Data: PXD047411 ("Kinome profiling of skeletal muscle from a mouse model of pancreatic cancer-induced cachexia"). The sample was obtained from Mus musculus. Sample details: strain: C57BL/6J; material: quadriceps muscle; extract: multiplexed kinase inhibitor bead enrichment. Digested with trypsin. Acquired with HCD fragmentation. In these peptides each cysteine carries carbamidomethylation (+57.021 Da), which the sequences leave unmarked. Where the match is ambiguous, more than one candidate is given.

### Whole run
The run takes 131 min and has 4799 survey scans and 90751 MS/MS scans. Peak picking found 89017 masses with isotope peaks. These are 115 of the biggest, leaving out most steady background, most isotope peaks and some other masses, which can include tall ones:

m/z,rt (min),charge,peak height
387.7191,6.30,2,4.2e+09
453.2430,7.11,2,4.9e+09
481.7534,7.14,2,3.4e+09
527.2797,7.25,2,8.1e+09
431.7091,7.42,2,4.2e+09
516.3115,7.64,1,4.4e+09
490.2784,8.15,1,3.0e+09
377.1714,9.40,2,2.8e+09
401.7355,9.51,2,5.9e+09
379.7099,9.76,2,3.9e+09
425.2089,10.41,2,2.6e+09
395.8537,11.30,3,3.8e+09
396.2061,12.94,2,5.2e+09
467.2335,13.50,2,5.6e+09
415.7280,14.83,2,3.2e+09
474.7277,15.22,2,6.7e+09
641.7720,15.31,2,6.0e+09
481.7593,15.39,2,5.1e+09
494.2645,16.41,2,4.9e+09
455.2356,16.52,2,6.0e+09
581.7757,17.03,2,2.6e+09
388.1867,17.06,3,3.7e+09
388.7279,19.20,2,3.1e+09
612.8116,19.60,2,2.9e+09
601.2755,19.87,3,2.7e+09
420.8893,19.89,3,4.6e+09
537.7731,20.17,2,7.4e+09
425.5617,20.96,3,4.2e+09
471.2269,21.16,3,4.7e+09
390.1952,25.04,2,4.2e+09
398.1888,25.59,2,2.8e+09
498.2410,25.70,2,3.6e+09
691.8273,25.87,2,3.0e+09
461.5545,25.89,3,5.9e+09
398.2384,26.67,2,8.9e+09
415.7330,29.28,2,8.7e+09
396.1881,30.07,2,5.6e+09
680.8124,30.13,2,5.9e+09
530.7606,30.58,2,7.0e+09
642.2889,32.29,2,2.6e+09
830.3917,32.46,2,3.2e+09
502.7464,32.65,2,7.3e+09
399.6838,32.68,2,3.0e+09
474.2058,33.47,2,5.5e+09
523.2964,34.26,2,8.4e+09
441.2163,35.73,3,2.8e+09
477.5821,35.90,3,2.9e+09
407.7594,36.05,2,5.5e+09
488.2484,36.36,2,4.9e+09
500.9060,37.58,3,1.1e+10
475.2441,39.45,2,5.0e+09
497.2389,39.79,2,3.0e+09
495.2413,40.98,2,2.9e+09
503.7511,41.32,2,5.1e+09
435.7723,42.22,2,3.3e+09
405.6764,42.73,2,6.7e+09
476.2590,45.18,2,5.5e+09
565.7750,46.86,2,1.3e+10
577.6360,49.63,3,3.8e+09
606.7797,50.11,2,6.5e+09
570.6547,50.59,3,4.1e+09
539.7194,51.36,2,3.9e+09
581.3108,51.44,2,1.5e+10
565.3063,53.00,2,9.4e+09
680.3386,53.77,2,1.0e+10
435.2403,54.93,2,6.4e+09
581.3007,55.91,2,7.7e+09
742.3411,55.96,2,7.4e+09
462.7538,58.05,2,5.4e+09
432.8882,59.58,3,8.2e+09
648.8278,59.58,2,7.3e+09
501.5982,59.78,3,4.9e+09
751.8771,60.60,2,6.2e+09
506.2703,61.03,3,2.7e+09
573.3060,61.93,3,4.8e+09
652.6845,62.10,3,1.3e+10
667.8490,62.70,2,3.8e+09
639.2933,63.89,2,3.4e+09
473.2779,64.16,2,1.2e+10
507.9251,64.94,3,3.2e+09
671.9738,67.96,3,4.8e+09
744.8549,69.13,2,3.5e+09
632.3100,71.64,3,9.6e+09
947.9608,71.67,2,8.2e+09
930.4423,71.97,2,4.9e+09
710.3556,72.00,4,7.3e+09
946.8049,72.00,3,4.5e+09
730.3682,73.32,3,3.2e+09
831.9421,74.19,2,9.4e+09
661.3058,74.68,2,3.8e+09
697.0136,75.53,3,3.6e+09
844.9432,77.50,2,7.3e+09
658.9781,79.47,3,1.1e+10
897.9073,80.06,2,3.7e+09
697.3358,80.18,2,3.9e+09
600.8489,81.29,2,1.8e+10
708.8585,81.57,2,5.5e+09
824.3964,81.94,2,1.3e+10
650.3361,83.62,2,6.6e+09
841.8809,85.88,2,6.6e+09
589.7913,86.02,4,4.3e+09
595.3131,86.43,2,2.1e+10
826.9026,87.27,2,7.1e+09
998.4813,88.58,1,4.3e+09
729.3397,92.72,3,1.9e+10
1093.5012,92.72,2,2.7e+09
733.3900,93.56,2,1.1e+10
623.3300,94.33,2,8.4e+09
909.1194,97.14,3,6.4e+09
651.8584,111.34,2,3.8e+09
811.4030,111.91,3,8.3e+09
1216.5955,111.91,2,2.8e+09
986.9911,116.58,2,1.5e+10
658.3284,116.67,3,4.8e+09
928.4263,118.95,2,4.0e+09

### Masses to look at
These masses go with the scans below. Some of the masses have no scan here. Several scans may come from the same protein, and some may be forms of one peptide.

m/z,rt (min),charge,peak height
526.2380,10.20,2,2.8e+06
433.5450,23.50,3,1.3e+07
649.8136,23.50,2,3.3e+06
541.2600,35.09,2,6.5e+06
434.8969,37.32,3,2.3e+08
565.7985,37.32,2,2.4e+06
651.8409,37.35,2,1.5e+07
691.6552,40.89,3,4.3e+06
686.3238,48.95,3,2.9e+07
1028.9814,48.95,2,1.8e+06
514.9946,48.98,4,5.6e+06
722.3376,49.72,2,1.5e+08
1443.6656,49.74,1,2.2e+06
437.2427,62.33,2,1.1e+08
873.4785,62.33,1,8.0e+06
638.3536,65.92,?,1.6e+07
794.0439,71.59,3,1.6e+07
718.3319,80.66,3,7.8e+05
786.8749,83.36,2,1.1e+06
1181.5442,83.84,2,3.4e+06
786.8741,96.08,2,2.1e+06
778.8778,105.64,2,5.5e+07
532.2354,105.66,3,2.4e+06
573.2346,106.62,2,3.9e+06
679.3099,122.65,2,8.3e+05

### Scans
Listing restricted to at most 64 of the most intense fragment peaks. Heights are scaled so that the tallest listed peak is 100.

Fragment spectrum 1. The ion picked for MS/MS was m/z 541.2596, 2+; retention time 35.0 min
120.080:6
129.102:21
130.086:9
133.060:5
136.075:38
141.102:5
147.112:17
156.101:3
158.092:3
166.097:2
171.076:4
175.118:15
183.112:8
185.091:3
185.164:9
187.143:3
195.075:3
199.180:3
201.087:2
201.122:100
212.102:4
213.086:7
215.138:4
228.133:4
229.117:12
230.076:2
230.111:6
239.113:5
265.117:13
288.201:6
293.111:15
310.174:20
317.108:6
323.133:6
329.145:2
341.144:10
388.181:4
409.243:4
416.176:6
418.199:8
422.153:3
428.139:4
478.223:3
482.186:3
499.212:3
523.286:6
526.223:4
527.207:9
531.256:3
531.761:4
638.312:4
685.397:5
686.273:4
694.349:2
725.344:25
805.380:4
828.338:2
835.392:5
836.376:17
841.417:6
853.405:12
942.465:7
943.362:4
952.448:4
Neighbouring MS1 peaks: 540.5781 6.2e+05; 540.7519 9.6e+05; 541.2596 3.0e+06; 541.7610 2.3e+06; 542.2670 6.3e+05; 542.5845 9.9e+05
Top candidate: DLQSDNVYK
Estimated confidence: 99%
Protein: Nebulin (Neb, A0A571BF58)
Ions assigned: 129.102 = y(1)-H2O, 130.086 = y(1)-NH3, 136.075 = immonium Y, 147.112 = y(1), 201.122 = a(2), 229.117 = b(2), 230.076 = internal-DN, 310.174 = y(2), 317.108 = internal-SDN, 329.145 = internal-DNV, 409.243 = y(3), 416.176 = internal-SDNV, 418.199 = y(7)-H2O++, 523.286 = y(4), 638.312 = y(5), 725.344 = y(6), 835.392 = y(7)-H2O, 836.376 = y(7)-NH3, 853.405 = y(7)

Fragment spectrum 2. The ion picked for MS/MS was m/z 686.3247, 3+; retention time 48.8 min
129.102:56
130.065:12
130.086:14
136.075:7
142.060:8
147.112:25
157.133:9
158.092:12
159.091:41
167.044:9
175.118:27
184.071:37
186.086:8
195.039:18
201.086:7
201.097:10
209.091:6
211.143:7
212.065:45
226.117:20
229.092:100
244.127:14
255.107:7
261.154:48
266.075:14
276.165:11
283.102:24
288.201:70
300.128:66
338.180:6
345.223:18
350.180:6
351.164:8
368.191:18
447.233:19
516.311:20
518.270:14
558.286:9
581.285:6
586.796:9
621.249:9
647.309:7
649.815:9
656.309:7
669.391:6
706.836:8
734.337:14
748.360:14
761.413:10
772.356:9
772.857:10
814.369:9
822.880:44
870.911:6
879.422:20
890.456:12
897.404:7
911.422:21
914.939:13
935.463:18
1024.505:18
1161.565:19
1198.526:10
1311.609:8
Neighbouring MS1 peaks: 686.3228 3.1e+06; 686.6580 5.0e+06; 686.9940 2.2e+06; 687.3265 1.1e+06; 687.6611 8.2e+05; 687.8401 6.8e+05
Top candidate: NNAITMNHHLYTEAWNK
Estimated confidence: 99%
Protein: Nebulin (Neb, A0A571BF58)
Ions assigned: 129.102 = y(1)-H2O, 130.086 = y(1)-NH3, 136.075 = immonium Y, 147.112 = y(1), 158.092 = internal-NA-CO, 159.091 = immonium W, 186.086 = internal-NA, 201.086 = internal-EA, 201.097 = a(2), 212.065 = b(2)-NH3, 229.092 = b(2), 244.127 = y(2)-NH3, 261.154 = y(2), 283.102 = b(3)-NH3, 300.128 = b(3), 447.233 = y(3), 518.270 = y(4), 581.285 = y(9)++, 647.309 = y(5), 649.815 = y(10)++, 706.836 = y(11)++, 748.360 = y(6), 772.356 = y(12)++, 772.857 = y(12)++ 13C, 814.369 = y(13)-NH3++, 822.880 = y(13)++, 870.911 = y(14)-NH3++, 879.422 = y(14)++, 911.422 = y(7), 914.939 = y(15)++, 1024.505 = y(8), 1161.565 = y(9)

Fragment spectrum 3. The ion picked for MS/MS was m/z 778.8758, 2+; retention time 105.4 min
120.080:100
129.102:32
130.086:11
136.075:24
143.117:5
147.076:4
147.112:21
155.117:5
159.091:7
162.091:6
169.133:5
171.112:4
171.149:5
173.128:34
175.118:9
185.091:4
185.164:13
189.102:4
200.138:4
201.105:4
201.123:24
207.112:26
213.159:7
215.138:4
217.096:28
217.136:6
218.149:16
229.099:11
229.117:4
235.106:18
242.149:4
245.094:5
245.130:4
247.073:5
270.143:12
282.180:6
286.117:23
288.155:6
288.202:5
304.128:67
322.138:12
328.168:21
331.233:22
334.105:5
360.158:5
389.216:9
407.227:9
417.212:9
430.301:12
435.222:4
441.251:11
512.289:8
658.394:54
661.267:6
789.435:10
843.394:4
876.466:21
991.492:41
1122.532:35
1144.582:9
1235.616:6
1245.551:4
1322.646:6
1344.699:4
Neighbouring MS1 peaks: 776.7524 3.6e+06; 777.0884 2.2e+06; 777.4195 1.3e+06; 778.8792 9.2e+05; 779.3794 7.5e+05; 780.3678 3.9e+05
Top candidate: FSSLMDSMPMVLAK
Estimated confidence: 99%
Protein: Nebulin (Neb, A0A571BF58)
Ions assigned: 120.080 = immonium F, 129.102 = y(1)-H2O, 130.086 = y(1)-NH3, 147.112 = y(1), 185.164 = internal-VL-CO, 200.138 = y(2)-H2O, 201.105 = internal-MP-CO, 201.123 = y(2)-NH3, 207.112 = a(2), 213.159 = internal-VL, 217.096 = b(2)-H2O, 217.136 = internal-LM-CO, 218.149 = y(2), 229.099 = internal-MP, 235.106 = b(2), 245.130 = internal-LM, 247.073 = internal-MD, 270.143 = internal-SSL-H2O, 288.155 = internal-SSL, 304.128 = b(3)-H2O, 322.138 = b(3), 328.168 = internal-PMV, 331.233 = y(3), 334.105 = internal-MDS, 360.158 = internal-LMD, 407.227 = a(4), 417.212 = b(4)-H2O, 430.301 = y(4), 435.222 = b(4), 441.251 = internal-PMVL, 512.289 = internal-PMVLA, 658.394 = y(6), 789.435 = y(7), 876.466 = y(8), 991.492 = y(9), 1122.532 = y(10), 1235.616 = y(11), 1322.646 = y(12)

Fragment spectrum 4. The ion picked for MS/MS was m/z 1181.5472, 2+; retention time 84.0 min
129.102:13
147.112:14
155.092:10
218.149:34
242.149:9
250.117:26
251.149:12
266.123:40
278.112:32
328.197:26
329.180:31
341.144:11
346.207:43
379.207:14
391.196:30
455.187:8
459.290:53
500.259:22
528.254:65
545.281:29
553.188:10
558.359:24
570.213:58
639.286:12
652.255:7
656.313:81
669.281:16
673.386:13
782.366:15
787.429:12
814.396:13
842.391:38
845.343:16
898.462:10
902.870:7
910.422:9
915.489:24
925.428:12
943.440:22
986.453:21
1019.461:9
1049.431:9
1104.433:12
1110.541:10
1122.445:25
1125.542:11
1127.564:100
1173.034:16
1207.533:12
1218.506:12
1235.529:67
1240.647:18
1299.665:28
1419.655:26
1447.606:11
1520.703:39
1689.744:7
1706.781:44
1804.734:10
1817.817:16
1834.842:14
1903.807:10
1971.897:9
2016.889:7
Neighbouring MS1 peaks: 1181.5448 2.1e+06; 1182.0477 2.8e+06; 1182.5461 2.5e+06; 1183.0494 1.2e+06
Top candidate: NYLHQWTCLPD(-h2o)QNDVIHAR
Estimated confidence: 20%
Alternatives: NYLHQWTCLPDQND(-h2o)VIHAR [20%]; something else [60%]
Positional isomers that this scan does not fully resolve.
Protein: Nebulin (Neb, A0A571BF58), if the peptide is right
Ions assigned under the best match: 250.117 = a(2), 278.112 = b(2), 379.207 = internal-LHQ, 391.196 = b(3), 500.259 = a(4), 528.254 = b(4), 639.286 = b(5)-NH3, 656.313 = b(5), 814.396 = a(6), 842.391 = b(6), 925.428 = b(7)-H2O, 943.440 = b(7), 986.453 = y(16)++, 1173.034 = precursor-NH3++, 1419.655 = y(12), 1520.703 = y(13), 1689.744 = y(14)-NH3, 1706.781 = y(14), 1817.817 = y(15)-NH3, 1834.842 = y(15), 1971.897 = y(16)

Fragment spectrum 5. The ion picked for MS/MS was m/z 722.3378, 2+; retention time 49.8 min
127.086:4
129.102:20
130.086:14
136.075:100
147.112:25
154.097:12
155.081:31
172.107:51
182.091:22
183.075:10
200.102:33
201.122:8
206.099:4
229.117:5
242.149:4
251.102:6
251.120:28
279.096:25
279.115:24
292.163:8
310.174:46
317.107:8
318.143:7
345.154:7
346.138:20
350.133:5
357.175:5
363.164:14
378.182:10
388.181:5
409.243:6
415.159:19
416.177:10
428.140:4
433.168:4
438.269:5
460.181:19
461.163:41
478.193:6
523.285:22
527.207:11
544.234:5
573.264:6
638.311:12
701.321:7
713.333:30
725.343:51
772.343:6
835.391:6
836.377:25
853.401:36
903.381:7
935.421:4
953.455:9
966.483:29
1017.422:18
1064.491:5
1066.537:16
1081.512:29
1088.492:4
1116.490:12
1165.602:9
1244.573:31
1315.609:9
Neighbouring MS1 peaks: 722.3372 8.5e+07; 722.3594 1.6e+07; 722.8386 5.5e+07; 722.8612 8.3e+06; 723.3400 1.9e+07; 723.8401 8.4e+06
Against scan 1, this peptide measures about 362.16 Da heavier. Shared peaks include that scan's y(1), y(2), y(3), y(4), y(5), y(6) and y(7).
Top candidate: QAYDLQSDNVYK
Estimated confidence: 99%
Protein: Nebulin (Neb, A0A571BF58)
Ions assigned: 129.102 = y(1)-H2O, 130.086 = y(1)-NH3, 136.075 = immonium Y, 147.112 = y(1), 172.107 = a(2), 182.091 = b(2)-H2O, 183.075 = b(2)-NH3, 200.102 = b(2), 201.122 = internal-DL-CO, 229.117 = internal-DL, 242.149 = internal-LQ, 251.102 = internal-YD-CO, 279.096 = internal-YD, 292.163 = y(2)-H2O, 310.174 = y(2), 317.107 = internal-SDN, 345.154 = b(3)-H2O, 346.138 = b(3)-NH3, 350.133 = internal-AYD, 357.175 = internal-DLQ, 363.164 = b(3), 409.243 = y(3), 416.177 = internal-SDNV, 460.181 = b(4)-H2O, 461.163 = b(4)-NH3, 478.193 = b(4), 523.285 = y(4), 573.264 = b(5)-H2O, 638.311 = y(5), 701.321 = b(6)-H2O, 713.333 = precursor-H2O++, 725.343 = y(6), 835.391 = y(7)-H2O, 836.377 = y(7)-NH3, 853.401 = y(7), 903.381 = b(8)-H2O, 966.483 = y(8), 1017.422 = b(9)-H2O, 1064.491 = y(9)-NH3, 1081.512 = y(9), 1116.490 = b(10)-H2O, 1244.573 = y(10), 1315.609 = y(11)

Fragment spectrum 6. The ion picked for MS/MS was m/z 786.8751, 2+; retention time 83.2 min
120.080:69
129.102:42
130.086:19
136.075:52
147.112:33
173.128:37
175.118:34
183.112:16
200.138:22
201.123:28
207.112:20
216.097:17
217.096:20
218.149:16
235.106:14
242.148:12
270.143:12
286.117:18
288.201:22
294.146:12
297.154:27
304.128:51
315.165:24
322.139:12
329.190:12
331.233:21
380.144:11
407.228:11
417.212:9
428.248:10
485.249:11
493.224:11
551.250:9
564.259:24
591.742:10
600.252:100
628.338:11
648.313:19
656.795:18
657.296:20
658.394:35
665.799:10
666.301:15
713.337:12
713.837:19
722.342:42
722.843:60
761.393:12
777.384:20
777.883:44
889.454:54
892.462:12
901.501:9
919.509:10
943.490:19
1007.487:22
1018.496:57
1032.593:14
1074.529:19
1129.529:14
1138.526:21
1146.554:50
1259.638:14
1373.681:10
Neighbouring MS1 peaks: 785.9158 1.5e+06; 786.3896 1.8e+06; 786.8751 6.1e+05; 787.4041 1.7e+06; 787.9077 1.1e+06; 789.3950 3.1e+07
Against scan 3, the neutral mass is about 16.00 Da heavier. Shared peaks include that scan's b(2), b(3), y(1), y(2), y(3) and y(6). Shifted by that mass: scan 3's y(8) to 892.462, y(9) to 1007.487, y(10) to 1138.526.
Top candidate: FSSLMDSM(ox)PMVLAK
Estimated confidence: 99%
Protein: Nebulin (Neb, A0A571BF58)
Ions assigned: 120.080 = immonium F, 129.102 = y(1)-H2O, 130.086 = y(1)-NH3, 147.112 = y(1), 200.138 = y(2)-H2O, 201.123 = y(2)-NH3, 207.112 = a(2), 217.096 = b(2)-H2O, 218.149 = y(2), 235.106 = b(2), 294.146 = a(3), 304.128 = b(3)-H2O, 322.139 = b(3), 331.233 = y(3), 417.212 = b(4)-H2O, 658.394 = y(6), 713.337 = y(13)++, 713.837 = y(13)++ 13C, 892.462 = y(8), 943.490 = y(9)-CH4SO, 1007.487 = y(9), 1074.529 = y(10)-CH4SO, 1138.526 = y(10)
Likely co-fragmented peptide: VTNLQEGAIYYFR [z=2] - 175.118 = y(1), 315.165 = b(3), 428.248 = b(4), 485.249 = y(3), 648.313 = y(4), 761.393 = y(5), 889.454 = y(7), 1018.496 = y(8), 1146.554 = y(9), 1259.638 = y(10), 1373.681 = y(11)

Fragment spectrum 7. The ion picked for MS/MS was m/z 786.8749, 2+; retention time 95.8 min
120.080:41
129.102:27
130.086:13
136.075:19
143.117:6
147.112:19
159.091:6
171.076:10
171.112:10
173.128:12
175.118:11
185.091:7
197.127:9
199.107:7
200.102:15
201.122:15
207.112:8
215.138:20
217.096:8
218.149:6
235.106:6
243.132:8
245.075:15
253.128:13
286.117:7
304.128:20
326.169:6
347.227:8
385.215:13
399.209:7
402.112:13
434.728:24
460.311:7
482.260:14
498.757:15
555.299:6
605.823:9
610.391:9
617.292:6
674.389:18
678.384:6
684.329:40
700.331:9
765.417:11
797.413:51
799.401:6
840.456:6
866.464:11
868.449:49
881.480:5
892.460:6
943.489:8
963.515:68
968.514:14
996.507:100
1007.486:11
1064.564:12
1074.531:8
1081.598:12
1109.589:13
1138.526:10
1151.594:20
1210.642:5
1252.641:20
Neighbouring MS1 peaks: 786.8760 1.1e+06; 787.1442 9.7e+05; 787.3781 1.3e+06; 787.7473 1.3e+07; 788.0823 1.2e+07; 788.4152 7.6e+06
Same precursor as scan 6, but 13 min later. A modification may sit on another residue here, which would move the fragments between the two sites. Shared peaks include scan 6's b(2), y(1), y(2), y(8), y(9) and y(10).
Top candidate: FSSLMDSMPM(ox)VLAK
Estimated confidence: 98%
Protein: Nebulin (Neb, A0A571BF58)
Ions assigned: 120.080 = immonium F, 129.102 = y(1)-H2O, 130.086 = y(1)-NH3, 147.112 = y(1), 201.122 = y(2)-NH3, 207.112 = a(2), 217.096 = b(2)-H2O, 218.149 = y(2), 235.106 = b(2), 304.128 = b(3)-H2O, 610.391 = y(6)-CH4SO, 674.389 = y(6), 892.460 = y(8), 943.489 = y(9)-CH4SO, 1007.486 = y(9), 1074.531 = y(10)-CH4SO, 1138.526 = y(10)
Likely co-fragmented peptide: DIRPSDIAQITSTPTSSMLTVK [z=3] - 347.227 = y(3), 385.215 = b(3), 460.311 = y(4), 678.384 = y(6), 684.329 = b(6), 765.417 = y(7), 797.413 = b(7), 866.464 = y(8), 868.449 = b(8), 963.515 = y(9), 996.507 = b(9), 1064.564 = y(10), 1109.589 = b(10), 1151.594 = y(11), 1210.642 = b(11), 1252.641 = y(12)

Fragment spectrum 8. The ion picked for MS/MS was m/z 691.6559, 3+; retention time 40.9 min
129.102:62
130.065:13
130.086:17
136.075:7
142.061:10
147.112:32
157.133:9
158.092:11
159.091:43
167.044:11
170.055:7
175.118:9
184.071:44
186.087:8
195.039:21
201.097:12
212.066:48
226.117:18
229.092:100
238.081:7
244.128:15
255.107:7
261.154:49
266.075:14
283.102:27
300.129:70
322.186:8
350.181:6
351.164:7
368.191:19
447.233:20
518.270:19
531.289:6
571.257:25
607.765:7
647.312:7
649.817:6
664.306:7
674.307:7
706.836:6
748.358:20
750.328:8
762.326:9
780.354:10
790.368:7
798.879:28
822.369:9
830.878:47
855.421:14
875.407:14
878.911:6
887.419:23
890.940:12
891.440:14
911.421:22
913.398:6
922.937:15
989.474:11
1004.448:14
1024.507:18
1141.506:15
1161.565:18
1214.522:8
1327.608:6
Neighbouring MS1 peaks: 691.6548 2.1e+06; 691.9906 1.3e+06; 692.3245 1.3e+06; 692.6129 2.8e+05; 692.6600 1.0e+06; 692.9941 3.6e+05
Compared with scan 2, the neutral mass is about 15.99 Da heavier. Shared peaks include scan 2's y(4), y(5), y(6), y(7), y(8), y(9), y(10)++ and y(11)++. Shifted by that mass, divided by the ion's charge: scan 2's y(12)++ to 780.354, y(13)++ to 830.878, y(14)++ to 887.419, y(15)++ to 922.937.
Top candidate: NNAITM(ox)NHHLYTEAWNK
Estimated confidence: 99%
Protein: Nebulin (Neb, A0A571BF58)
Ions assigned: 129.102 = y(1)-H2O, 130.086 = y(1)-NH3, 136.075 = immonium Y, 147.112 = y(1), 158.092 = internal-NA-CO, 159.091 = immonium W, 186.087 = internal-NA, 201.097 = a(2), 212.066 = b(2)-NH3, 229.092 = b(2), 244.128 = y(2)-NH3, 261.154 = y(2), 283.102 = b(3)-NH3, 300.129 = b(3), 447.233 = y(3), 518.270 = y(4), 647.312 = y(5), 649.817 = y(10)++, 706.836 = y(11)++, 748.358 = y(6), 780.354 = y(12)++, 798.879 = y(13)-CH4SO++, 822.369 = y(13)-NH3++, 830.878 = y(13)++, 855.421 = y(14)-CH4SO++, 878.911 = y(14)-NH3++, 887.419 = y(14)++, 890.940 = y(15)-CH4SO++, 891.440 = y(15)-CH4SO++ 13C, 911.421 = y(7), 922.937 = y(15)++, 1024.507 = y(8), 1161.565 = y(9)
Likely co-fragmented peptide: IQHELEEAEER [z=2] - 175.118 = y(1), 762.326 = y(6), 875.407 = y(7), 1004.448 = y(8), 1141.506 = y(9)

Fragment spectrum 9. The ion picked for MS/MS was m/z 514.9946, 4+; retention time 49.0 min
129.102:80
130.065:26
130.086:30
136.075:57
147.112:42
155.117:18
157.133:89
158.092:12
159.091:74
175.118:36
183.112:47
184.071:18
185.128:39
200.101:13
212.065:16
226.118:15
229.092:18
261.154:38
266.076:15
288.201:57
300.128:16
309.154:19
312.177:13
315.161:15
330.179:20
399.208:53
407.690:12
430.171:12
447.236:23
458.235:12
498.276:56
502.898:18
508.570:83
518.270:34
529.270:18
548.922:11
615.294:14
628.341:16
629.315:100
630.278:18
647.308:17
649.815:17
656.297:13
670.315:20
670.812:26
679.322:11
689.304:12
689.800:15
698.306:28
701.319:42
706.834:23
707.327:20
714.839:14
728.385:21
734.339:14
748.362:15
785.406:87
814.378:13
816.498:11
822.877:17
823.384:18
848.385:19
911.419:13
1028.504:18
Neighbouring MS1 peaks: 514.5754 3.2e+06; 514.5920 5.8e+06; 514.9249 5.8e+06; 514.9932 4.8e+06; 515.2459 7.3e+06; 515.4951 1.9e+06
The same neutral mass as scan 2, at another charge and at about the same time. Shared peaks include that scan's y(3), y(4), y(5), y(6), y(7), y(10)++, y(11)++ and y(13)++.
Top candidate: NNAITMNHHLYTEAWNK
Estimated confidence: 99%
Protein: Nebulin (Neb, A0A571BF58)
Ions assigned: 129.102 = y(1)-H2O, 130.086 = y(1)-NH3, 136.075 = immonium Y, 147.112 = y(1), 159.091 = immonium W, 212.065 = b(2)-NH3, 229.092 = b(2), 261.154 = y(2), 300.128 = b(3), 447.236 = y(3), 518.270 = y(4), 548.922 = y(13)+++, 630.278 = y(5)-NH3, 647.308 = y(5), 649.815 = y(10)++, 706.834 = y(11)++, 748.362 = y(6), 822.877 = y(13)++, 823.384 = y(13)++ 13C, 911.419 = y(7)
Likely co-fragmented peptide: LAQSNGWGVMVSHR [z=3] - 175.118 = y(1), 185.128 = b(2), 312.177 = y(2), 399.208 = y(3), 498.276 = y(4), 629.315 = y(5), 728.385 = y(6), 785.406 = y(7), 814.378 = b(8), 1028.504 = y(9)

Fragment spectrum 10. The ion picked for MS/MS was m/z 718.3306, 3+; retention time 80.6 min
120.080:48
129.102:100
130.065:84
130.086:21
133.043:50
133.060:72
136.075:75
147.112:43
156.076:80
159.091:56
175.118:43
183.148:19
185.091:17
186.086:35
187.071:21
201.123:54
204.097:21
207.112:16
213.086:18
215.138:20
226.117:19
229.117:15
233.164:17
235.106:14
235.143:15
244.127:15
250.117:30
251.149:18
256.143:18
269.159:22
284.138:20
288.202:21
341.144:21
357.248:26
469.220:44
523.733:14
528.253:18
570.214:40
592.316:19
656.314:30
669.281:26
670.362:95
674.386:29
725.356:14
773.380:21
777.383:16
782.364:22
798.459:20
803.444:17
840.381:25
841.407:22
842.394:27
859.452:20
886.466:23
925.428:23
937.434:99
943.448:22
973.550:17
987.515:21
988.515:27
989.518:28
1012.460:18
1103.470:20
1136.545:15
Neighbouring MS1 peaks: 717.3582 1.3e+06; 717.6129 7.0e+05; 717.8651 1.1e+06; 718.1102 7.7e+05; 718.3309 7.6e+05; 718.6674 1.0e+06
Top candidate: NYLHQWTCLPDQNDVIH
Estimated confidence: 99%
Protein: Nebulin (Neb, A0A571BF58)
Ions assigned: 133.043 = immonium C(cam), 136.075 = immonium Y, 156.076 = y(1), 159.091 = immonium W, 250.117 = a(2), 251.149 = y(2)-H2O, 269.159 = y(2), 341.144 = internal-PDQ, 469.220 = y(8)++, 528.253 = b(4), 570.214 = internal-PDQND, 656.314 = b(5), 669.281 = internal-PDQNDV, 725.356 = y(6), 840.381 = y(7), 842.394 = b(6), 925.428 = b(7)-H2O, 937.434 = y(8), 943.448 = b(7), 1103.470 = b(8)

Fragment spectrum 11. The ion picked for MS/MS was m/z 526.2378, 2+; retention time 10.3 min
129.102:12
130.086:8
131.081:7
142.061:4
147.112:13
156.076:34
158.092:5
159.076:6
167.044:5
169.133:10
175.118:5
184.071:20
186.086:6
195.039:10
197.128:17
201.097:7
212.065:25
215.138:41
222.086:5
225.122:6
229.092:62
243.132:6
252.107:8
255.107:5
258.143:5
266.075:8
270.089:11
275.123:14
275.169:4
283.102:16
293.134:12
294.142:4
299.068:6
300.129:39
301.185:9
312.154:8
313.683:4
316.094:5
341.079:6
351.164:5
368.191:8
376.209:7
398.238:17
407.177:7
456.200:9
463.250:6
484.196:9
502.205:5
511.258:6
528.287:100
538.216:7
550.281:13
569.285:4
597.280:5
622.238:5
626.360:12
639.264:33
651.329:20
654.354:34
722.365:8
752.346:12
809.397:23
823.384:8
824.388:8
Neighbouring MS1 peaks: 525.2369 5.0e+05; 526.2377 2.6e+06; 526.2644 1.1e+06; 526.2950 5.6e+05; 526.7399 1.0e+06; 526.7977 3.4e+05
Relative to scan 2, this peptide measures about 1005.49 Da lighter. Shared peaks include scan 2's b(2) and b(3). Moved by the same mass: that scan's y(9) to 156.076 (y(1) here).
Top candidate: NNAITMNHH
Estimated confidence: 99%
Protein: Nebulin (Neb, A0A571BF58)
Ions assigned: 156.076 = y(1), 201.097 = a(2), 212.065 = b(2)-NH3, 229.092 = b(2), 275.123 = y(2)-H2O, 283.102 = b(3)-NH3, 293.134 = y(2), 300.129 = b(3), 407.177 = y(3), 484.196 = internal-TMNH, 538.216 = y(4), 622.238 = y(5)-NH3, 639.264 = y(5), 752.346 = y(6), 823.384 = y(7), 824.388 = y(7) 13C

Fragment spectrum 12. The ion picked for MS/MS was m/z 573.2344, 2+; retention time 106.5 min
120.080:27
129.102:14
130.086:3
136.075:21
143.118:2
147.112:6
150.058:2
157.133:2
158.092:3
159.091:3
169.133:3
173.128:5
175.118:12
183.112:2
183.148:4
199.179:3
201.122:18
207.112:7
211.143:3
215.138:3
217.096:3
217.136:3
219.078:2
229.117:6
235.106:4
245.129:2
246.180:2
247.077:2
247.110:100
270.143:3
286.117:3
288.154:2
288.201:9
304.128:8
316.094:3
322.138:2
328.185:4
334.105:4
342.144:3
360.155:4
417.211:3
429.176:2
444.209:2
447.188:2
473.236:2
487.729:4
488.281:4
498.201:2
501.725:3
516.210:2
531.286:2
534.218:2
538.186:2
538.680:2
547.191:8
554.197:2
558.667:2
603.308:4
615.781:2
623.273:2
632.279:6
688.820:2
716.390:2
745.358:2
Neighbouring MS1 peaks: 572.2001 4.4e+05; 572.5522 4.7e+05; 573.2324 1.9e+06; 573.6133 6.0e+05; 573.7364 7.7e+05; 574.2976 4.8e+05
Top candidate: FSSLMDSMPM
Estimated confidence: 35%
Alternatives: something else [65%]
Protein: Nebulin (Neb, A0A571BF58), if the peptide is right
Ions assigned: 120.080 = immonium F, 150.058 = y(1), 173.128 = internal-SL-CO, 183.112 = internal-SL-H2O, 201.122 = internal-SL, 207.112 = a(2), 217.096 = b(2)-H2O, 219.078 = internal-SM, 235.106 = b(2), 247.077 = internal-MD, 247.110 = y(2), 270.143 = internal-SSL-H2O, 288.154 = internal-SSL, 304.128 = b(3)-H2O, 316.094 = internal-MDS-H2O, 322.138 = b(3), 334.105 = internal-MDS, 417.211 = b(4)-H2O, 447.188 = internal-SLMD

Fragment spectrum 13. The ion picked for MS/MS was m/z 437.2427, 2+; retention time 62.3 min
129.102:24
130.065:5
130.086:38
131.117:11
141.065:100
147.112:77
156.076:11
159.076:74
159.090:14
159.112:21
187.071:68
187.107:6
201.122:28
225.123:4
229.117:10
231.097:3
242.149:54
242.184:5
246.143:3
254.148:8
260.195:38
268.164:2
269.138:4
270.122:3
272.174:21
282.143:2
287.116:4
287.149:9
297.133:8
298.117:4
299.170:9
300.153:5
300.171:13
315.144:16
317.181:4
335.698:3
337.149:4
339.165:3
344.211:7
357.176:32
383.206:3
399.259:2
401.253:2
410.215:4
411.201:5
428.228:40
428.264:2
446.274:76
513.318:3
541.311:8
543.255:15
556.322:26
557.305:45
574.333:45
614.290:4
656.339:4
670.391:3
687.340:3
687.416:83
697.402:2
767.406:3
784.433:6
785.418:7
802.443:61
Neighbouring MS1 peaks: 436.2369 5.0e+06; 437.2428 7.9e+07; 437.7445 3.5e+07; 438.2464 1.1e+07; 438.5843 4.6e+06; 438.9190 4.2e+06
Top candidate: ADLQWLK
Estimated confidence: 99%
Protein: Nebulin (Neb, A0A571BF58)
Ions assigned: 129.102 = y(1)-H2O, 130.086 = y(1)-NH3, 147.112 = y(1), 159.076 = a(2), 159.090 = immonium W, 187.071 = b(2), 201.122 = internal-DL-CO, 229.117 = internal-DL, 242.149 = internal-LQ, 242.184 = y(2)-H2O, 260.195 = y(2), 272.174 = internal-WL-CO, 282.143 = b(3)-H2O, 287.149 = internal-QW-CO, 300.153 = b(3), 300.171 = internal-WL, 315.144 = internal-QW, 335.698 = y(5)-NH3++, 344.211 = y(5)++, 357.176 = internal-DLQ, 428.228 = internal-LQW, 428.264 = y(3)-H2O, 446.274 = y(3), 541.311 = internal-LQWL, 543.255 = internal-DLQW, 556.322 = y(4)-H2O, 557.305 = y(4)-NH3, 574.333 = y(4), 614.290 = b(5), 670.391 = y(5)-NH3, 687.416 = y(5), 784.433 = y(6)-H2O, 785.418 = y(6)-NH3, 802.443 = y(6)

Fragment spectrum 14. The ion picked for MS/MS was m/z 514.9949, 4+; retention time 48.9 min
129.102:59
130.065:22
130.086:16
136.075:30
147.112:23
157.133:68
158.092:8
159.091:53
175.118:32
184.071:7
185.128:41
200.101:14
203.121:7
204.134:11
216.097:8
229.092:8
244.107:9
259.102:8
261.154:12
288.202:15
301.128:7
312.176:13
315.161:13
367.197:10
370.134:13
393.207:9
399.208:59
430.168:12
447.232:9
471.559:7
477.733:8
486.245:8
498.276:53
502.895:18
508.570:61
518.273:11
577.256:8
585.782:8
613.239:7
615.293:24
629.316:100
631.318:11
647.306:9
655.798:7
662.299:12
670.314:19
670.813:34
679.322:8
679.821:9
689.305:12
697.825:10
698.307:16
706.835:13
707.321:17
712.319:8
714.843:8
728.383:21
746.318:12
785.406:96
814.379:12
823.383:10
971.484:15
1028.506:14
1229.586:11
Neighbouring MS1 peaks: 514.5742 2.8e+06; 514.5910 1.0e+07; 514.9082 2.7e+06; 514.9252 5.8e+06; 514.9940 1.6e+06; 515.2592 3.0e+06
The same precursor as scan 9 and at about the same time. Recurring here: scan 9's b(2), y(1), y(2), y(3), y(4), y(5) and y(11)++.
Top candidate: NNAITMNHHLYTEAWNK
Estimated confidence: 90%
Protein: Nebulin (Neb, A0A571BF58)
Ions assigned: 129.102 = y(1)-H2O, 130.086 = y(1)-NH3, 136.075 = immonium Y, 147.112 = y(1), 159.091 = immonium W, 229.092 = b(2), 261.154 = y(2), 447.232 = y(3), 471.559 = y(11)+++, 518.273 = y(4), 647.306 = y(5), 697.825 = y(11)-H2O++, 706.835 = y(11)++
Likely co-fragmented peptide: LAQSNGWGVMVSHR [z=3] - 175.118 = y(1), 185.128 = b(2), 312.176 = y(2), 399.208 = y(3), 498.276 = y(4), 629.316 = y(5), 728.383 = y(6), 785.406 = y(7), 814.379 = b(8), 971.484 = y(8), 1028.506 = y(9)

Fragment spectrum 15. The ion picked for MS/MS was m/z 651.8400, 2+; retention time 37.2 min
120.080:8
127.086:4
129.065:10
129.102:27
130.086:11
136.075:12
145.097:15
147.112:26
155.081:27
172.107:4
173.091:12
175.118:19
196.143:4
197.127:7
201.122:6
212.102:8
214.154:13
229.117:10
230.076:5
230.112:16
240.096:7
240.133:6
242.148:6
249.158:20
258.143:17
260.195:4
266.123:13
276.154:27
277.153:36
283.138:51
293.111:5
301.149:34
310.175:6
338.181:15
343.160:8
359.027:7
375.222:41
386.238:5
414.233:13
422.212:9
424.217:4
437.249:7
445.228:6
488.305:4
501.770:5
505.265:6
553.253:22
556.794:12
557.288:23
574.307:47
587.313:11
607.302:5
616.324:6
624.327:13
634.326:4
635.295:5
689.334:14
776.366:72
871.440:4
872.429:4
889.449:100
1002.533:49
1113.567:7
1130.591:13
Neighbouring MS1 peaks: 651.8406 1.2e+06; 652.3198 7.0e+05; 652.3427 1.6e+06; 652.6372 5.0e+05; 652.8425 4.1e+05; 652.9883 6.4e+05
Top candidate: ATQILSDHVYR
Estimated confidence: 99%
Protein: Nebulin (Neb, A0A571BF58)
Ions assigned: 136.075 = immonium Y, 145.097 = a(2), 155.081 = b(2)-H2O, 173.091 = b(2), 175.118 = y(1), 201.122 = internal-LS, 212.102 = internal-TQ-H2O, 214.154 = internal-QI-CO, 230.112 = internal-TQ, 242.148 = internal-QI, 283.138 = b(3)-H2O, 301.149 = b(3), 338.181 = y(2), 386.238 = a(4), 414.233 = b(4), 437.249 = y(3), 445.228 = y(7)++, 501.770 = y(8)++, 556.794 = y(9)-H2O++, 574.307 = y(4), 616.324 = y(10)++, 689.334 = y(5), 776.366 = y(6), 871.440 = y(7)-H2O, 872.429 = y(7)-NH3, 889.449 = y(7), 1002.533 = y(8), 1113.567 = y(9)-NH3, 1130.591 = y(9)

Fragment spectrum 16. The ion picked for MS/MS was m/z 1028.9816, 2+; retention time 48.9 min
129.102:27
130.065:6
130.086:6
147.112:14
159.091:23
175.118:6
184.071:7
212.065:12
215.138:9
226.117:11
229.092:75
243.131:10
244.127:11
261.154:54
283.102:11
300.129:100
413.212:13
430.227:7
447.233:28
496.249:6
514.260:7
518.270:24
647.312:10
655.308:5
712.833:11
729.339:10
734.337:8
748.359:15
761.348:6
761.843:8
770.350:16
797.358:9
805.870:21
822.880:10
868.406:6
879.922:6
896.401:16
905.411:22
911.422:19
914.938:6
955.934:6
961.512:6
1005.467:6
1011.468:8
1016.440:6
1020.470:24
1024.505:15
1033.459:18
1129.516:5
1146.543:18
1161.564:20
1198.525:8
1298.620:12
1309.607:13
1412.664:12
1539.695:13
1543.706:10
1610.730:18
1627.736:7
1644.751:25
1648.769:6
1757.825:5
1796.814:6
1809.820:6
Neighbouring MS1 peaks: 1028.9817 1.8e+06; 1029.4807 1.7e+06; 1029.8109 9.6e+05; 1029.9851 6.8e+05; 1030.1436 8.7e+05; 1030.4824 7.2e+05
Same neutral mass as scan 9, at another charge and at about the same time. Recurring here: scan 9's y(1), y(2), y(3), y(4), y(5), y(6), y(7) and y(13)++.
Top candidate: NNAITMNHHLYTEAWNK
Estimated confidence: 99%
Protein: Nebulin (Neb, A0A571BF58)
Ions assigned: 129.102 = y(1)-H2O, 130.086 = y(1)-NH3, 147.112 = y(1), 159.091 = immonium W, 212.065 = b(2)-NH3, 215.138 = internal-IT, 229.092 = b(2), 244.127 = y(2)-NH3, 261.154 = y(2), 283.102 = b(3)-NH3, 300.129 = b(3), 413.212 = b(4), 447.233 = y(3), 496.249 = b(5)-H2O, 514.260 = b(5), 518.270 = y(4), 647.312 = y(5), 655.308 = b(11)++, 748.359 = y(6), 761.348 = b(13)-H2O++, 761.843 = b(13)-NH3++, 770.350 = b(13)++, 797.358 = b(14)-NH3++, 805.870 = b(14)++, 822.880 = y(13)++, 868.406 = a(8), 896.401 = b(8), 911.422 = y(7), 914.938 = y(15)++, 955.934 = b(16)++, 1005.467 = a(9), 1016.440 = b(9)-NH3, 1020.470 = precursor-NH3++, 1024.505 = y(8), 1033.459 = b(9), 1129.516 = b(10)-NH3, 1146.543 = b(10), 1161.564 = y(9), 1298.620 = y(10), 1309.607 = b(11), 1412.664 = y(11), 1539.695 = b(13), 1543.706 = y(12), 1610.730 = b(14), 1627.736 = y(13)-NH3, 1644.751 = y(13), 1757.825 = y(14), 1796.814 = b(15)

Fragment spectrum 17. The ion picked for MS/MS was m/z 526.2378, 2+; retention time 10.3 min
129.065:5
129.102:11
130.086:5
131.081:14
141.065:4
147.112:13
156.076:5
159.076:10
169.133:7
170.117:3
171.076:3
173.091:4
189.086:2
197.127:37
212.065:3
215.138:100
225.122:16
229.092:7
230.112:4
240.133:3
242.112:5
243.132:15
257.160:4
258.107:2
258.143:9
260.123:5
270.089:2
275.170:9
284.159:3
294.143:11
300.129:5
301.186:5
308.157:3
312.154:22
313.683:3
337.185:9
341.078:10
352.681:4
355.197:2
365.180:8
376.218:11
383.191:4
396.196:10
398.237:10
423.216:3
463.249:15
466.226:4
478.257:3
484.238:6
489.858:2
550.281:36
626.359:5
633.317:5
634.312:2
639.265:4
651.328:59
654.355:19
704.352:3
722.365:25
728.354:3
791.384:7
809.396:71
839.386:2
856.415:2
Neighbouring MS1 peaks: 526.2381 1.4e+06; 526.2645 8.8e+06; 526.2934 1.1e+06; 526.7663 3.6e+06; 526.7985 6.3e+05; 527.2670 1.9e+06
Top candidate: unknown

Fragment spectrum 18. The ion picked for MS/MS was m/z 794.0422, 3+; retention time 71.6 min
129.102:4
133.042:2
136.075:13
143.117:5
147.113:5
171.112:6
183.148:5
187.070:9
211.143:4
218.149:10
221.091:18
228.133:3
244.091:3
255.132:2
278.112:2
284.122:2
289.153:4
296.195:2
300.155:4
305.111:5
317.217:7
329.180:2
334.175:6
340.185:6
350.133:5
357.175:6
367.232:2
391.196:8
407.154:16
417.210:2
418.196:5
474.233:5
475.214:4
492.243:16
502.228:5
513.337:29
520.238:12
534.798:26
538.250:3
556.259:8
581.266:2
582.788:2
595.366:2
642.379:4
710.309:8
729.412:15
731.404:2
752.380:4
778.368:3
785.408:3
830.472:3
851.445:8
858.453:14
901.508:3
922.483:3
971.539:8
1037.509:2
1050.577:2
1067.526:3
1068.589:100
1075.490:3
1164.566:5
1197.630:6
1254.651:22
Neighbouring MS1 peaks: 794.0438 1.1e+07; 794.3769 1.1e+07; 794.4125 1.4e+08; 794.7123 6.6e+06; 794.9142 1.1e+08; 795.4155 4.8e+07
Compared with scan 10, the neutral mass is about 227.13 Da heavier. Shifted by that mass, divided by the ion's charge: that scan's y(7) to 1067.526 (y(9) here), y(8) to 1164.566 (y(10) here), y(8)++ to 582.788 (y(10)++ here).
Top candidate: NYLHQWTCLPDQNDVIHAR
Estimated confidence: 90%
Protein: Nebulin (Neb, A0A571BF58)
Ions assigned: 133.042 = immonium C(cam), 136.075 = immonium Y, 278.112 = b(2), 391.196 = b(3), 582.788 = y(10)++, 595.366 = y(5), 1067.526 = y(9), 1164.566 = y(10)
Likely co-fragmented peptide: YGIGEPLESEPVVAK [z=2] - 147.113 = y(1), 218.149 = y(2), 221.091 = b(2), 317.217 = y(3), 334.175 = b(3), 513.337 = y(5), 520.238 = b(5), 642.379 = y(6), 729.412 = y(7), 858.453 = y(8), 971.539 = y(9), 1068.589 = y(10), 1075.490 = b(10), 1197.630 = y(11), 1254.651 = y(12)

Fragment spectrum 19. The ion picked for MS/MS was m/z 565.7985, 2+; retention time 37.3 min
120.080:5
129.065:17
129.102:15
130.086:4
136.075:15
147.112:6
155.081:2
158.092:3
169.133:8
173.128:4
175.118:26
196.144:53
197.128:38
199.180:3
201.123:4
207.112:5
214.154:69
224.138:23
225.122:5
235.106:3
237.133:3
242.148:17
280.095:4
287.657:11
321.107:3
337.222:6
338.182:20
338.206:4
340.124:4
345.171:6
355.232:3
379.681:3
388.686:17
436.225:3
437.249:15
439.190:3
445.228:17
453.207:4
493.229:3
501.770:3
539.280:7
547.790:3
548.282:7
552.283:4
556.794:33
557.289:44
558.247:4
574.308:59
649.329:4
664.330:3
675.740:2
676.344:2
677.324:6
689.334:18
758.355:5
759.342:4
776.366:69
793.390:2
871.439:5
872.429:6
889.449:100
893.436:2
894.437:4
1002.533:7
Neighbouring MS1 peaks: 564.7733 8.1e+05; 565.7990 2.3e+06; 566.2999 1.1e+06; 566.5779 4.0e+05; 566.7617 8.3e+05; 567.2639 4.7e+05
Relative to scan 15, the neutral mass is about 172.08 Da lighter. The two peak together, so the shorter may have broken off the longer in the ion source. Shared peaks include scan 15's y(3), y(4), y(5), y(6), y(7), y(7)++, y(8) and y(8)++. Moved by the same mass: that scan's b(4) to 242.148 (b(2) here).
Top candidate: QILSDHVYR
Estimated confidence: 99%
Protein: Nebulin (Neb, A0A571BF58)
Ions assigned: 136.075 = immonium Y, 158.092 = y(1)-NH3, 173.128 = internal-LS-CO, 175.118 = y(1), 201.123 = internal-LS, 214.154 = a(2), 224.138 = b(2)-H2O, 225.122 = b(2)-NH3, 237.133 = internal-HV, 242.148 = b(2), 287.657 = y(4)++, 337.222 = b(3)-H2O, 338.182 = y(2), 338.206 = b(3)-NH3, 340.124 = internal-SDH, 345.171 = y(5)++, 355.232 = b(3), 379.681 = y(6)-H2O++, 388.686 = y(6)++, 436.225 = y(7)-H2O++, 437.249 = y(3), 439.190 = internal-SDHV, 445.228 = y(7)++, 453.207 = internal-LSDH, 501.770 = y(8)++, 539.280 = b(5)-H2O, 556.794 = precursor-H2O++, 557.289 = b(5), 574.308 = y(4), 676.344 = b(6)-H2O, 677.324 = b(6)-NH3, 689.334 = y(5), 758.355 = y(6)-H2O, 759.342 = y(6)-NH3, 776.366 = y(6), 871.439 = y(7)-H2O, 872.429 = y(7)-NH3, 889.449 = y(7), 1002.533 = y(8)

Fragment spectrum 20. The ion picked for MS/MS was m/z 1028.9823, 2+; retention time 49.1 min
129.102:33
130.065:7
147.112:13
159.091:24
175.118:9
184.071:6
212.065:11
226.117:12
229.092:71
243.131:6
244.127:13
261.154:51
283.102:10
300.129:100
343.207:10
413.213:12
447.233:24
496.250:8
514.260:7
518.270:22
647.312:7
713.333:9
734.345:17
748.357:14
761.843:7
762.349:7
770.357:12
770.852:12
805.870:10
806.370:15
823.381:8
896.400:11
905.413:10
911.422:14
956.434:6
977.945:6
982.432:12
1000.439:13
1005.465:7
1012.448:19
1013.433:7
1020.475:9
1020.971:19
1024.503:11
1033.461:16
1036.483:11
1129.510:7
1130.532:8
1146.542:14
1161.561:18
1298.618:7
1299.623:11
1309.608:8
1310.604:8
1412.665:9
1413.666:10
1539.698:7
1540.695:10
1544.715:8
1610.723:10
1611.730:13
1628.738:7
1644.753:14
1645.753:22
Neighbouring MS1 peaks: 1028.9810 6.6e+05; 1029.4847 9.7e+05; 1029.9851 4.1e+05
The same neutral mass as scan 14, at another charge and at about the same time. Shared peaks include scan 14's b(2), y(1), y(2), y(3), y(4) and y(5).
Top candidate: NNAITMNHHLYTEAWNK
Estimated confidence: 99%
Protein: Nebulin (Neb, A0A571BF58)
Ions assigned: 129.102 = y(1)-H2O, 147.112 = y(1), 159.091 = immonium W, 212.065 = b(2)-NH3, 229.092 = b(2), 244.127 = y(2)-NH3, 261.154 = y(2), 283.102 = b(3)-NH3, 300.129 = b(3), 413.213 = b(4), 447.233 = y(3), 496.250 = b(5)-H2O, 514.260 = b(5), 518.270 = y(4), 647.312 = y(5), 748.357 = y(6), 761.843 = b(13)-NH3++, 762.349 = b(13)-NH3++ 13C, 770.357 = b(13)++, 770.852 = b(13)++ 13C, 805.870 = b(14)++, 806.370 = b(14)++ 13C, 896.400 = b(8), 911.422 = y(7), 1005.465 = a(9), 1020.475 = precursor-NH3++, 1020.971 = precursor-NH3++ 13C, 1024.503 = y(8), 1033.461 = b(9), 1129.510 = b(10)-NH3, 1146.542 = b(10), 1161.561 = y(9), 1298.618 = y(10), 1299.623 = y(10) 13C, 1309.608 = b(11), 1310.604 = b(11) 13C, 1412.665 = y(11), 1413.666 = y(11) 13C, 1539.698 = b(13), 1540.695 = b(13) 13C, 1610.723 = b(14), 1611.730 = b(14) 13C, 1644.753 = y(13), 1645.753 = y(13) 13C

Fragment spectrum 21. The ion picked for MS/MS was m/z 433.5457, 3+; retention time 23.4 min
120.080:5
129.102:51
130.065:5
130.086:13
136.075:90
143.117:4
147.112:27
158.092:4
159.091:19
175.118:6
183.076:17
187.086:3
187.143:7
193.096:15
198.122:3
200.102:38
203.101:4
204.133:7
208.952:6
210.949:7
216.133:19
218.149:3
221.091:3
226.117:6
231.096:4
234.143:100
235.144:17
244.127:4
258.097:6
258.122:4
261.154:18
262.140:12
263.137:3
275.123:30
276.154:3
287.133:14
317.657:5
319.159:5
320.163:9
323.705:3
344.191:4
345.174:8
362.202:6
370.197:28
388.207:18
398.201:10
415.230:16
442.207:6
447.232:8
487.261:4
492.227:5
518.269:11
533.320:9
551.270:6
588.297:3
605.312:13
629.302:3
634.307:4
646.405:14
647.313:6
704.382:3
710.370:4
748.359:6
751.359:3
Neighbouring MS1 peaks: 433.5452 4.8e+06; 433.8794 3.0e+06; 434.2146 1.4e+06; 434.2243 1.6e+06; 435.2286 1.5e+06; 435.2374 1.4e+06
Relative to scan 16, this peptide measures about 758.33 Da lighter. The peaks in common include that scan's y(1), y(2), y(3), y(4), y(5) and y(6). Moved by the same mass: scan 16's b(9) to 275.123 (b(2) here), b(10) to 388.207 (b(3) here), b(11) to 551.270 (b(4) here).
Top candidate: HHLYTEAWNK
Estimated confidence: 99%
Protein: Nebulin (Neb, A0A571BF58)
Ions assigned: 129.102 = y(1)-H2O, 130.086 = y(1)-NH3, 136.075 = immonium Y, 147.112 = y(1), 159.091 = immonium W, 244.127 = y(2)-NH3, 261.154 = y(2), 275.123 = b(2), 317.657 = b(5)-H2O++, 370.197 = b(3)-H2O, 388.207 = b(3), 447.232 = y(3), 518.269 = y(4), 551.270 = b(4), 629.302 = y(5)-H2O, 634.307 = b(5)-H2O, 647.313 = y(5), 748.359 = y(6)

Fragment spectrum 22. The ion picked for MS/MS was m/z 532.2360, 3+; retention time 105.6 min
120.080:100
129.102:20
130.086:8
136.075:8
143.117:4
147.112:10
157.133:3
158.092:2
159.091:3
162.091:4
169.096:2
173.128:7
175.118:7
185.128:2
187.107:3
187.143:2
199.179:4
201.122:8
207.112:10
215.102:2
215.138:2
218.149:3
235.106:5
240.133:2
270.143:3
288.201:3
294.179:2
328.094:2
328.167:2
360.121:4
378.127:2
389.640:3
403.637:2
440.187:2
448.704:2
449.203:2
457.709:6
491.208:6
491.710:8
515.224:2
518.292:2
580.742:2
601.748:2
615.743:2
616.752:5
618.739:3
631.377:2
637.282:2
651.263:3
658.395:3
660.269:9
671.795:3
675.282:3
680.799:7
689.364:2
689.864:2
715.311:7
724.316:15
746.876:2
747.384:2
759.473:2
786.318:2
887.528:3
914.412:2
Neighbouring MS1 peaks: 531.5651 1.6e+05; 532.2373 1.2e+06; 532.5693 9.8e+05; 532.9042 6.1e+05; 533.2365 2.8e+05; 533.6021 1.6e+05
Top candidate: unidentified

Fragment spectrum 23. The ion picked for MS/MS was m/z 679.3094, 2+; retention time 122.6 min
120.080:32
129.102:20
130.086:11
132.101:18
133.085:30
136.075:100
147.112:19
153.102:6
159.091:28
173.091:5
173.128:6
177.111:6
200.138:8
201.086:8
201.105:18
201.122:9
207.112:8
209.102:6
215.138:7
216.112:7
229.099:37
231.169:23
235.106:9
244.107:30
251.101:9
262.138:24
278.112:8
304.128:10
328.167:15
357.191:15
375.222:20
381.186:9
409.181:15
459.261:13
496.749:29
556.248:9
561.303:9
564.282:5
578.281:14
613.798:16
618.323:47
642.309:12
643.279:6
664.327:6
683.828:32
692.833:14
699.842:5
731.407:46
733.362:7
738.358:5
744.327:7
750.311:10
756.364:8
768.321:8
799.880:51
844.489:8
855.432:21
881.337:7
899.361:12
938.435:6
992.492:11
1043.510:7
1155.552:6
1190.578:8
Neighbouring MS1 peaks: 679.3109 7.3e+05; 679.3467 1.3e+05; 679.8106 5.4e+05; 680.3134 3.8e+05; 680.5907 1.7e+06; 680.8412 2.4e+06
Against scan 3, the neutral mass is about 199.13 Da lighter. Recurring here: scan 3's b(2). Moved by the same mass: that scan's y(3) to 132.101 (y(1) here), y(4) to 231.169 (y(2) here), y(6) to 459.261 (y(4) here).
Top candidate: FSSLMDSMPMVL
Estimated confidence: 85%
Alternatives: something else [15%]
Protein: Nebulin (Neb, A0A571BF58)
Ions assigned: 120.080 = immonium F, 132.101 = y(1), 207.112 = a(2), 231.169 = y(2), 235.106 = b(2), 304.128 = b(3)-H2O, 459.261 = y(4), 750.311 = b(7)-H2O, 768.321 = b(7), 899.361 = b(8)

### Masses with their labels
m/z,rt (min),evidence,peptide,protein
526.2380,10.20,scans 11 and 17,NNAITMNHH,Neb
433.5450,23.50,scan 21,HHLYTEAWNK,Neb
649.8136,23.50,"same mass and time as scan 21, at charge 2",HHLYTEAWNK,Neb
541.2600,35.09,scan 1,DLQSDNVYK,Neb
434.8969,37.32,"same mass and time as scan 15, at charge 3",ATQILSDHVYR,Neb
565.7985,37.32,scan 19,QILSDHVYR,Neb
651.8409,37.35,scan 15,ATQILSDHVYR,Neb
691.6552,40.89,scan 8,NNAITM(ox)NHHLYTEAWNK,Neb
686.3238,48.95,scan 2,NNAITMNHHLYTEAWNK,Neb
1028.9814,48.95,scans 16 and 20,NNAITMNHHLYTEAWNK,Neb
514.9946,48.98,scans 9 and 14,NNAITMNHHLYTEAWNK,Neb
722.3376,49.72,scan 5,QAYDLQSDNVYK,Neb
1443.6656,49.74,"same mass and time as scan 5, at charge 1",QAYDLQSDNVYK,Neb
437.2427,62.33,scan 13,ADLQWLK,Neb
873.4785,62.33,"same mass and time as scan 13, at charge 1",ADLQWLK,Neb
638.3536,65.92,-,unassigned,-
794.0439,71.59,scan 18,NYLHQWTCLPDQNDVIHAR,Neb
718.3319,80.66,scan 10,NYLHQWTCLPDQNDVIH,Neb
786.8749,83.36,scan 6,FSSLMDSM(ox)PMVLAK,Neb
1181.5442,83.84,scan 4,NYLHQWTCLPD(-h2o)QNDVIHAR (only a guess),"Neb, if the peptide is right"
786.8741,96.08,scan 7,FSSLMDSMPM(ox)VLAK,Neb
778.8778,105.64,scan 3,FSSLMDSMPMVLAK,Neb
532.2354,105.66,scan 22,unassigned,-
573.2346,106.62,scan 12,FSSLMDSMPM (only a guess),"Neb, if the peptide is right"
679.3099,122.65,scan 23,FSSLMDSMPMVL,Neb

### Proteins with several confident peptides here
- Scans 1, 2, 3, 5, 6, 7, 8, 9, 10, 11, 13, 14, 15, 16, 18, 19, 20, 21 and 23: 12 peptides of Nebulin (Neb, A0A571BF58). These scans cover residues 2621-2658, 2676-2686 and 2694-2724 of its 7523 residues. Scans 4 and 12 may belong here too.